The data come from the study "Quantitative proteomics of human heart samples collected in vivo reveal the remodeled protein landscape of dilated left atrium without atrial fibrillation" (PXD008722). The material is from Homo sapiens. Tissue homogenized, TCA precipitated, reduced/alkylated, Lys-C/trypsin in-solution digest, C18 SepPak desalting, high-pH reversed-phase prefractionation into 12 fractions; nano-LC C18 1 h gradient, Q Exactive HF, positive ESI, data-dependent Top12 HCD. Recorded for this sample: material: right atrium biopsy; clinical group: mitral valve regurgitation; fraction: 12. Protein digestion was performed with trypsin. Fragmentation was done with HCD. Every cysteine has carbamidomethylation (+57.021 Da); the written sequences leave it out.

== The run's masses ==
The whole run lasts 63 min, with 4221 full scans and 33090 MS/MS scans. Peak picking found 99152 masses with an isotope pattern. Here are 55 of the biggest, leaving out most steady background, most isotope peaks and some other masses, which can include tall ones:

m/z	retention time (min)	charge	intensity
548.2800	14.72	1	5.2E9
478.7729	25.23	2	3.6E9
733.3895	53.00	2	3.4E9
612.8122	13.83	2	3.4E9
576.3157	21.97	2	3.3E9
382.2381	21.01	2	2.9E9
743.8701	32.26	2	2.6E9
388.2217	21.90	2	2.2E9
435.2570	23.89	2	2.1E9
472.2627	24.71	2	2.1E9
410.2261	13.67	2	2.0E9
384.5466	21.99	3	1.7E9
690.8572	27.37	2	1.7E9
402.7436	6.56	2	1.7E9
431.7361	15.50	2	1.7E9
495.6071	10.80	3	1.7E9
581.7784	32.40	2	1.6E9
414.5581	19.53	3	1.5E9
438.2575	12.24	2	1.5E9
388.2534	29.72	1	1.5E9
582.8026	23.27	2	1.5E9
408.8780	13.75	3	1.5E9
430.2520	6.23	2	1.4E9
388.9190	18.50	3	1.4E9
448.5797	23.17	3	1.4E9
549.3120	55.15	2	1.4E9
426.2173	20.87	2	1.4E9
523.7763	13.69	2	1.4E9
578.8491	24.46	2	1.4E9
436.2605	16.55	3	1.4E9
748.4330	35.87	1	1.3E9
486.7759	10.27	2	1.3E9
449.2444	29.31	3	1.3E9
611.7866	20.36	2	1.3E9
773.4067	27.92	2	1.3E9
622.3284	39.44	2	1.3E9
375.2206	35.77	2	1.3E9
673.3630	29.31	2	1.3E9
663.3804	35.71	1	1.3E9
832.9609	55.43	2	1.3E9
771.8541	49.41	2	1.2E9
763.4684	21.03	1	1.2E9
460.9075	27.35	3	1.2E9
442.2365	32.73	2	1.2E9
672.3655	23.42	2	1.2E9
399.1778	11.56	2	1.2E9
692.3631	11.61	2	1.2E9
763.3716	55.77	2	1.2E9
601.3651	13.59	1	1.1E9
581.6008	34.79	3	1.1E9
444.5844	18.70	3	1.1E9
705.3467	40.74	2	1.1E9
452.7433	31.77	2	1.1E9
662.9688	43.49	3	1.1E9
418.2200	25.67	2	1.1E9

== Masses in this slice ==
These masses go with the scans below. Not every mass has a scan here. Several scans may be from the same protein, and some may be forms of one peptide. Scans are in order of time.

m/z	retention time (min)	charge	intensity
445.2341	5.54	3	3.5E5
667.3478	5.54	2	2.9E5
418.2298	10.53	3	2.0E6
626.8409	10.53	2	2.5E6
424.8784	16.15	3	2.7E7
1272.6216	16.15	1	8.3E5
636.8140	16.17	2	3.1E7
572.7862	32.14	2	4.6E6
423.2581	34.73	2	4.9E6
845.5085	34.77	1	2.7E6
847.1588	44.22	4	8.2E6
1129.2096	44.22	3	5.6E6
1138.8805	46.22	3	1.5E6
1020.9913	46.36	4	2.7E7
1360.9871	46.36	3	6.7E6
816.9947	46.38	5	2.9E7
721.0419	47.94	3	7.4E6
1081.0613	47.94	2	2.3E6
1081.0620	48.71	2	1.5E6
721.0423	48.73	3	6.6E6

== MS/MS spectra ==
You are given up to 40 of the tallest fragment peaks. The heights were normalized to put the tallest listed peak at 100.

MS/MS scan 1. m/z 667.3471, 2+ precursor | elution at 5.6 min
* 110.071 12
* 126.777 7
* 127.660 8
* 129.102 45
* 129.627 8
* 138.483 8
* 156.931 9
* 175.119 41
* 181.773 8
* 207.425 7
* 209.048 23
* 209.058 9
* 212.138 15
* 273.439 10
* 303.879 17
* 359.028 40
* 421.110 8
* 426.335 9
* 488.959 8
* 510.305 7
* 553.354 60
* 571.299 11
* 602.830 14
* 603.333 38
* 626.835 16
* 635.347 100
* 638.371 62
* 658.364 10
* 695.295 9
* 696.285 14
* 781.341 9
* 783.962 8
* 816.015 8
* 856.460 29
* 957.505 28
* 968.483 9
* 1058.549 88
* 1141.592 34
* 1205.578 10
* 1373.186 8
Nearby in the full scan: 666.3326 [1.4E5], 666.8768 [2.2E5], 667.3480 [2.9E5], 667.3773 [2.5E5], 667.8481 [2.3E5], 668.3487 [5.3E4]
Fragment ions: y1 = 175.119, y4 = 553.354, y7 = 856.460, y8 = 957.505, y9 = 1058.549, y10 = 1205.578, b7 = 781.341, y10-64 = 1141.592, b2-64 = 212.138, p-64^2 = 635.347, imm. H = 110.071
Peptide call: KM(ox)TTSTDHLKR [99%]

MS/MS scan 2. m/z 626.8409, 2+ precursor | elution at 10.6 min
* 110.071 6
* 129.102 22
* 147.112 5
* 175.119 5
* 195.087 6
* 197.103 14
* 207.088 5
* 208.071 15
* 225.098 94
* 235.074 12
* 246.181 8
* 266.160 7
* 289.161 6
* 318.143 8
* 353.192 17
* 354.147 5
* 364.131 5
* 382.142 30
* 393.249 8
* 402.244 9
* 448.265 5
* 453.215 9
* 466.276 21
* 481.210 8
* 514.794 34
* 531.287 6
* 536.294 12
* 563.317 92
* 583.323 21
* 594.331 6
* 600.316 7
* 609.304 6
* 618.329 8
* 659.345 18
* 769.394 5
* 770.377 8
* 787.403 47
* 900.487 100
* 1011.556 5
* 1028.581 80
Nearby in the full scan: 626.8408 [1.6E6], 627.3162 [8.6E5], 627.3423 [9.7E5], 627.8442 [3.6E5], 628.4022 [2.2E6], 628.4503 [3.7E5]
Fragment ions: y1 = 175.119, y3 = 289.161, y4 = 402.244, y5 = 531.287, y6 = 659.345, y7 = 787.403, y8 = 900.487, y9 = 1028.581, y9^2 = 514.794, y10^2 = 583.323, b2 = 225.098, b3 = 353.192, b4 = 466.276, b5 = 594.331, y7-18 = 769.394, y7-17 = 770.377, y9-17 = 1011.556, b2-18 = 207.088, b4-18 = 448.265, a2 = 197.103, p-17^2 = 618.329, internal HK = 266.160, imm. H = 110.071
Peptide call: SHKLQQELGGR [99%]

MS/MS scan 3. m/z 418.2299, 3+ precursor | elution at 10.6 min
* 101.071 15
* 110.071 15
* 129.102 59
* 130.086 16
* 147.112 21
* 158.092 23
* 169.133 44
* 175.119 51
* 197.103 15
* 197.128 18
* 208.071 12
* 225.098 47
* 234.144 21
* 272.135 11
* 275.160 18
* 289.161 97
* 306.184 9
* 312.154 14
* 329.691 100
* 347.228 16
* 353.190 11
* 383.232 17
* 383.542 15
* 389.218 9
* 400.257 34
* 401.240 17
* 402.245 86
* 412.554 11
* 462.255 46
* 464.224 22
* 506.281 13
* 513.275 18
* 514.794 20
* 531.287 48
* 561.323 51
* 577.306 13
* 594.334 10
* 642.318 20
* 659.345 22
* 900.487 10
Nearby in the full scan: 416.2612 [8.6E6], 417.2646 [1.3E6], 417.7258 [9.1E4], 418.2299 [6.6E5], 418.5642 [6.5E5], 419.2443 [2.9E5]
The same neutral mass as scan 2, in a different charge state and at about the same time. Recurring here: scan 2's b5, y1, y3, y4, y5, y6, y8 and y9^2.
Fragment ions: y1 = 175.119, y3 = 289.161, y4 = 402.245, y5 = 531.287, y6 = 659.345, y8 = 900.487, y9^2 = 514.794, y10^3 = 389.218, b2 = 225.098, b3 = 353.190, b5 = 594.334, y1-17 = 158.092, y3-17 = 272.135, y5-18 = 513.275, y6-17 = 642.318, y9-17^2 = 506.281, b5-17 = 577.306, a2 = 197.103, p-17^3 = 412.554, imm. Q = 101.071, imm. H = 110.071
Peptide call: SHKLQQELGGR [99%]

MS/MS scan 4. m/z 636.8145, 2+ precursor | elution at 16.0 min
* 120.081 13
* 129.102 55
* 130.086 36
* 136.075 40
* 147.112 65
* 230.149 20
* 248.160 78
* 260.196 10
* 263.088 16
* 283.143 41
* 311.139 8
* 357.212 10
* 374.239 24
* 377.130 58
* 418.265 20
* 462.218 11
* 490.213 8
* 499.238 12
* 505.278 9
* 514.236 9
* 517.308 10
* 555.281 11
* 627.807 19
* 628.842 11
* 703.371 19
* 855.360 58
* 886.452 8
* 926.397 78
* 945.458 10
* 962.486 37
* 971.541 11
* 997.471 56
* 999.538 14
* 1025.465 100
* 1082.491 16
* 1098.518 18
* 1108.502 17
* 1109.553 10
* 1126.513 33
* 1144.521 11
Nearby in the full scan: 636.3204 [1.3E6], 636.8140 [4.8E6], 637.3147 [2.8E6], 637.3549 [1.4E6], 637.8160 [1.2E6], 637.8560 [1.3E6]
Fragment ions: y1 = 147.112, y2 = 248.160, y4 = 418.265, y9 = 962.486, y10 = 1109.553, y10^2 = 555.281, b2 = 311.139, b7 = 855.360, b8 = 926.397, b9 = 1025.465, b10 = 1126.513, y1-18 = 129.102, y1-17 = 130.086, y2-18 = 230.149, y9-17 = 945.458, b10-18 = 1108.502, a2 = 283.143, a9 = 997.471, a10 = 1098.518, p-18^2 = 627.807, imm. F = 120.081, imm. Y = 136.075
Peptide call: YFSERGDAVTK [99%]

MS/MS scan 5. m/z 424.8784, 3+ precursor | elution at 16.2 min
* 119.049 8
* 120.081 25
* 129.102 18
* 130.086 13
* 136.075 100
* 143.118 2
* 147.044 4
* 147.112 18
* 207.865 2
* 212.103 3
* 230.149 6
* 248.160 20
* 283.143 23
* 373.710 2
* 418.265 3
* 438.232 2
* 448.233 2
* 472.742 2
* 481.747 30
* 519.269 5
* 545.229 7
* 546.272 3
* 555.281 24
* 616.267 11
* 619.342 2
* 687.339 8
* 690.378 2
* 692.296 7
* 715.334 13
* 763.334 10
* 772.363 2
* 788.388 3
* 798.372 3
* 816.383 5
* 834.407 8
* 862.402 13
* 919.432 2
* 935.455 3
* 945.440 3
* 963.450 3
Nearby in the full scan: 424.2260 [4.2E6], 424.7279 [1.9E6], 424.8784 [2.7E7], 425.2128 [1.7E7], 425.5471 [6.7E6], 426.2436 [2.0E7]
The same neutral mass as scan 4, at another charge and at about the same time. Shared peaks include that scan's y1, y2, y4 and y10^2.
Fragment ions: y1 = 147.112, y2 = 248.160, y4 = 418.265, y7^2 = 373.710, y8^2 = 438.232, y9^2 = 481.747, y10^2 = 555.281, y1-18 = 129.102, y1-17 = 130.086, y2-18 = 230.149, y9-18^2 = 472.742, y10-18^2 = 546.272, a2 = 283.143, imm. F = 120.081, imm. Y = 136.075
Peptide call: YFSERGDAVTK [99%]

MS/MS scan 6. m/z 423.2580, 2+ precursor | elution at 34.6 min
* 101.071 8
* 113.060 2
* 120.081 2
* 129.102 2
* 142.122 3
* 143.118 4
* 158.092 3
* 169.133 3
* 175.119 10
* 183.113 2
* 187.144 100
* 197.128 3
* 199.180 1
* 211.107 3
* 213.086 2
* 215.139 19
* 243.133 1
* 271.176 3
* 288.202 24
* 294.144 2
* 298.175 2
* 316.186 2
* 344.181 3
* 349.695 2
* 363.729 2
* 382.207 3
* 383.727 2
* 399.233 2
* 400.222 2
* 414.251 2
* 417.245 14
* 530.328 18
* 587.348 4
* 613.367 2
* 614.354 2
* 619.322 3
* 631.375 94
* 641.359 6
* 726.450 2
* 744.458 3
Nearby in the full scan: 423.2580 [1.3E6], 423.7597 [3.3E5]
Fragment ions: y1 = 175.119, y2 = 288.202, y3 = 417.245, y4 = 530.328, y5 = 631.375, y6 = 744.458, b2 = 215.139, b3 = 316.186, y1-17 = 158.092, y2-17 = 271.176, y3-18 = 399.233, y3-17 = 400.222, y5-18 = 613.367, y5-17 = 614.354, y6-18 = 726.450, y6-18^2 = 363.729, b2-18 = 197.128, b3-18 = 298.175, a2 = 187.144, p-18^2 = 414.251, internal IE = 243.133, internal TIE = 344.181
Peptide call: TLTIELR [99%]

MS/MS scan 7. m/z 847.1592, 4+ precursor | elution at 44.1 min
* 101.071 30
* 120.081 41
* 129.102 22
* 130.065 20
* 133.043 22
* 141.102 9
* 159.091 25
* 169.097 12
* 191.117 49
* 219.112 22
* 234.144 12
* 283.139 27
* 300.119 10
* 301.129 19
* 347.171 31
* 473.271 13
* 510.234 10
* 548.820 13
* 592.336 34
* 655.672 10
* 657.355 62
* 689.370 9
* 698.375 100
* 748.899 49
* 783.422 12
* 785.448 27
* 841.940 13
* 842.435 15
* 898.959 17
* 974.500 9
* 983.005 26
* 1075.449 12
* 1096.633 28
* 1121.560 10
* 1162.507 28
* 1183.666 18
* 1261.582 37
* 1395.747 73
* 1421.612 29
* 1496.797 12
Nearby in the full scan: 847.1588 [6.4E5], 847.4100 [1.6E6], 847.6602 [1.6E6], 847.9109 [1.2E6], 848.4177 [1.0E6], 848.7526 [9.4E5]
Fragment ions: y2 = 234.144, y5 = 473.271, y7 = 657.355, y8 = 785.448, y11 = 1096.633, y11^2 = 548.820, y12 = 1183.666, y12^2 = 592.336, y14 = 1395.747, y14^2 = 698.375, y15 = 1496.797, y15^2 = 748.899, y16^2 = 841.940, y17^2 = 898.959, y19^2 = 983.005, y19^3 = 655.672, b2 = 219.112, b3 = 347.171, b4 = 510.234, b10 = 1162.507, b11 = 1261.582, b12 = 1421.612, y1-18 = 129.102, y14-18^2 = 689.370, y19-17^2 = 974.500, a2 = 191.117, internal PA-28 = 141.102, internal PA = 169.097, internal PAN = 283.139, internal PDS = 300.119, internal NW = 301.129, imm. Q = 101.071, imm. F = 120.081, imm. C(cam) = 133.043, imm. W = 159.091, y16^2+i = 842.435
Peptide call: AFQYVETHGEVCPANWTPDSPTIKPSPAASK [99%]

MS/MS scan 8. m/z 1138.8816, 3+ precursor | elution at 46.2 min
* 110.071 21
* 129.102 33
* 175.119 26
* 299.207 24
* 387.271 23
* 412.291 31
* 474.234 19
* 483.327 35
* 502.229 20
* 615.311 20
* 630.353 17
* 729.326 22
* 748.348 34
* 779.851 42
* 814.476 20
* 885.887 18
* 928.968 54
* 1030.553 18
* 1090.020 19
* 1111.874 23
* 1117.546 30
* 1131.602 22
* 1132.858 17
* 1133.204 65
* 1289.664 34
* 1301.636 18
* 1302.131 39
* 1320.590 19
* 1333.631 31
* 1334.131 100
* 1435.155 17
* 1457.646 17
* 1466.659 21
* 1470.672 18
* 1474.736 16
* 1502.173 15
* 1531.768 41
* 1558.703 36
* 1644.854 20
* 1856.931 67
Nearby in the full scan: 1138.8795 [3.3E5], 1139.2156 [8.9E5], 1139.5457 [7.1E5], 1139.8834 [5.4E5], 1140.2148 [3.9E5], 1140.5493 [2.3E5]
Fragment ions: y1 = 175.119, y3 = 387.271, y5 = 630.353, y7 = 814.476, y9 = 1030.553, y10 = 1131.602, y12 = 1289.664, y14 = 1474.736, y15 = 1531.768, y16 = 1644.854, y18 = 1856.931, y18^2 = 928.968, y27^2 = 1466.659, y28^2 = 1502.173, b3 = 299.207, b4 = 412.291, b5 = 483.327, b12 = 1320.590, b13 = 1457.646, b13^2 = 729.326, b14 = 1558.703, b14^2 = 779.851, b16^2 = 885.887, p-64^3 = 1117.546, p-17^3 = 1133.204, imm. H = 110.071
Peptide call: KAVLASM(ox)DNENMHTPDIGGQGTTSEAIQDVIR [65%] / KAVLASMDNENM(ox)HTPDIGGQGTTSEAIQDVIR [30%]

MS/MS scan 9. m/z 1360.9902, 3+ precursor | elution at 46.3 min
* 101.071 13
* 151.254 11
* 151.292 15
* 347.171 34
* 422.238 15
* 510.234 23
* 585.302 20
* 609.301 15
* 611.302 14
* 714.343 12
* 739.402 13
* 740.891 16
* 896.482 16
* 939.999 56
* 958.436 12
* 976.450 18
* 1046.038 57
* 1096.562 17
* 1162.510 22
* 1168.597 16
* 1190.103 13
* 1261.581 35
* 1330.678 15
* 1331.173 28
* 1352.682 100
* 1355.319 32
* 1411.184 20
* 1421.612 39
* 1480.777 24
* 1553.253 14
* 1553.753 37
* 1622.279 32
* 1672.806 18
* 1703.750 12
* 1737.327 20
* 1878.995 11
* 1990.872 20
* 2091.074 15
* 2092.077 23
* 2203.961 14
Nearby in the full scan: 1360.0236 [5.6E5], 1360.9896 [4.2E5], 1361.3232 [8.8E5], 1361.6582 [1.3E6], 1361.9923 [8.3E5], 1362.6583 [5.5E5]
Against scan 7, this peptide measures about 695.34 Da heavier. Recurring here: scan 7's b3, b4, b10, b11 and b12. Moved by the same mass, divided by the ion's charge: that scan's y5 to 1168.597 (y10 here), y7 to 1352.682 (y12 here), y8 to 1480.777 (y13 here), y11^2 to 896.482 (y16^2 here), y12 to 1878.995 (y17 here).
Fragment ions: y3 = 422.238, y4 = 585.302, y5 = 714.343, y10 = 1168.597, y12 = 1352.682, y13 = 1480.777, y13^2 = 740.891, y16^2 = 896.482, y17 = 1878.995, y17^2 = 939.999, y19 = 2091.074, y19^2 = 1046.038, y20^2 = 1096.562, y24^2 = 1330.678, y28^2 = 1553.253, b3 = 347.171, b4 = 510.234, b5 = 609.301, b8 = 976.450, b10 = 1162.510, b11 = 1261.581, b12 = 1421.612, b15 = 1703.750, b17 = 1990.872, b8-18 = 958.436, p-17^3 = 1355.319, internal PDSPTI = 611.302, imm. Q = 101.071, y24^2+i = 1331.173, y28^2+i = 1553.753, y19+i = 2092.077
Peptide call: AFQYVETHGEVCPANWTPDSPTIKPSPAASKEYFQK [99%]

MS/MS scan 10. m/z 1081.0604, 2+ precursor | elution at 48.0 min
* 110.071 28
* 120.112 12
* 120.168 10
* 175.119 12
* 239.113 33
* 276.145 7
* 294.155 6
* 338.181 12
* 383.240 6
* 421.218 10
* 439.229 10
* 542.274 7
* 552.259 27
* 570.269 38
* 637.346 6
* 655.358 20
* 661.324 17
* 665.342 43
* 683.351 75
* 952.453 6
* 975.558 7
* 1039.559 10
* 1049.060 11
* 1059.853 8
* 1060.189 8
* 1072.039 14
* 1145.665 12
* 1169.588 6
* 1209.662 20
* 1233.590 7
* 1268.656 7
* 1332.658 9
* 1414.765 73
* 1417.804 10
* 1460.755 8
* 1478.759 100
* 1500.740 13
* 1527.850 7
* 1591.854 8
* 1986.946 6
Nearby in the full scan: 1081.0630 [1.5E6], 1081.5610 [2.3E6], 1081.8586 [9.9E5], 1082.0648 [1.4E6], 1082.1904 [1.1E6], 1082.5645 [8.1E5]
Fragment ions: y3 = 383.240, y9 = 1039.559, y11 = 1209.662, y14 = 1478.759, y15 = 1591.854, b2 = 239.113, b3 = 338.181, b4 = 439.229, b5 = 570.269, b6 = 683.351, b9 = 952.453, y9-64 = 975.558, y11-64 = 1145.665, y14-64 = 1414.765, y14-18 = 1460.755, y15-64 = 1527.850, b4-18 = 421.218, b5-18 = 552.259, b6-18 = 665.342, b15-18 = 1500.740, a5 = 542.274, a6 = 655.358, p-64^2 = 1049.060, imm. H = 110.071
Peptide call: HTVTMIPGDGIGPELM(ox)LHVK [90%]

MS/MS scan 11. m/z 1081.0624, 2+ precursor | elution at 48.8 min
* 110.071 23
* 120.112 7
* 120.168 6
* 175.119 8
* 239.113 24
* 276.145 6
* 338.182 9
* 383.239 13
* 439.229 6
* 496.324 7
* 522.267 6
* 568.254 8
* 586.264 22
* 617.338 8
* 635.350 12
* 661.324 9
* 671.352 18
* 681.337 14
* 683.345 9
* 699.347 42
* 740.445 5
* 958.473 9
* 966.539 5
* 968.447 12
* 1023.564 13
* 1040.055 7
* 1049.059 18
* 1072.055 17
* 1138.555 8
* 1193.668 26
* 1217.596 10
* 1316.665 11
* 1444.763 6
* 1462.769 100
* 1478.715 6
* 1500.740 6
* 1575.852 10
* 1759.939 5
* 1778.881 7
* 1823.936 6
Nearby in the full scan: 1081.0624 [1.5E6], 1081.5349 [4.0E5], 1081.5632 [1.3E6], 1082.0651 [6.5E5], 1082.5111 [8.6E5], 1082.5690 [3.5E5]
Same precursor as scan 10. A modification may sit on another residue here, which would move the fragments between the two sites. Recurring here: that scan's b2, b3, b4 and y3.
Fragment ions: y3 = 383.239, y4 = 496.324, y6 = 740.445, y8 = 966.539, y9 = 1023.564, y11 = 1193.668, y14 = 1462.769, y15 = 1575.852, y17 = 1823.936, b2 = 239.113, b3 = 338.182, b4 = 439.229, b5 = 586.264, b6 = 699.347, b9 = 968.447, b11 = 1138.555, b17 = 1778.881, b18^2 = 958.473, y14-18 = 1444.763, y17-64 = 1759.939, b5-64 = 522.267, b5-18 = 568.254, b6-64 = 635.350, b6-18 = 681.337, a6 = 671.352, p-64^2 = 1049.059, p-18^2 = 1072.055, imm. H = 110.071
Peptide call: HTVTM(ox)IPGDGIGPELMLHVK [99%]

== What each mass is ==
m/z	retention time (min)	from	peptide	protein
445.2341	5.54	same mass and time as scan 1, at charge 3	KM(ox)TTSTDHLKR	ITGA1
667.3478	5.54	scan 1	KM(ox)TTSTDHLKR	ITGA1
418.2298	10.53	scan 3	SHKLQQELGGR	RUFY1
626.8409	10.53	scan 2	SHKLQQELGGR	RUFY1
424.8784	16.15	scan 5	YFSERGDAVTK	PSME1
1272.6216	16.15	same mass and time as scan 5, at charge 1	YFSERGDAVTK	PSME1
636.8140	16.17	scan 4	YFSERGDAVTK	PSME1
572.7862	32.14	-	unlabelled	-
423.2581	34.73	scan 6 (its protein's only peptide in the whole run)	TLTIELR	TMLHE (rests on one peptide)
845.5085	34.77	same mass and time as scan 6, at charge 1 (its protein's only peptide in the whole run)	TLTIELR	TMLHE (rests on one peptide)
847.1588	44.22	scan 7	AFQYVETHGEVCPANWTPDSPTIKPSPAASK	PRDX3
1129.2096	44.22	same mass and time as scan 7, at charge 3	AFQYVETHGEVCPANWTPDSPTIKPSPAASK	PRDX3
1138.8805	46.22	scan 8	KAVLASM(ox)DNENMHTPDIGGQGTTSEAIQDVIR (site uncertain)	IDH3G
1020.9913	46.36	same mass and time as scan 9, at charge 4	AFQYVETHGEVCPANWTPDSPTIKPSPAASKEYFQK	PRDX3
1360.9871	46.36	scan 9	AFQYVETHGEVCPANWTPDSPTIKPSPAASKEYFQK	PRDX3
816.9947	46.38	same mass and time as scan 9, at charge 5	AFQYVETHGEVCPANWTPDSPTIKPSPAASKEYFQK	PRDX3
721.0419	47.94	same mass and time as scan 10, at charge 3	HTVTMIPGDGIGPELM(ox)LHVK	IDH3G
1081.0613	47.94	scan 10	HTVTMIPGDGIGPELM(ox)LHVK	IDH3G
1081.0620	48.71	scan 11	HTVTM(ox)IPGDGIGPELMLHVK	IDH3G
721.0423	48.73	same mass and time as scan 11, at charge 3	HTVTM(ox)IPGDGIGPELMLHVK	IDH3G

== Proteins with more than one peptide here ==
- Scans 7 and 9: 2 peptides of Thioredoxin-dependent peroxide reductase, mitochondrial (PRDX3, P30048). These scans cover residues 218-253 of its 256 residues.
- Scans 8, 10 and 11: 2 peptides of Isocitrate dehydrogenase [NAD] subunit gamma, mitochondrial (IDH3G, P51553). These scans cover residues 55-74 and 350-381 of its 393 residues.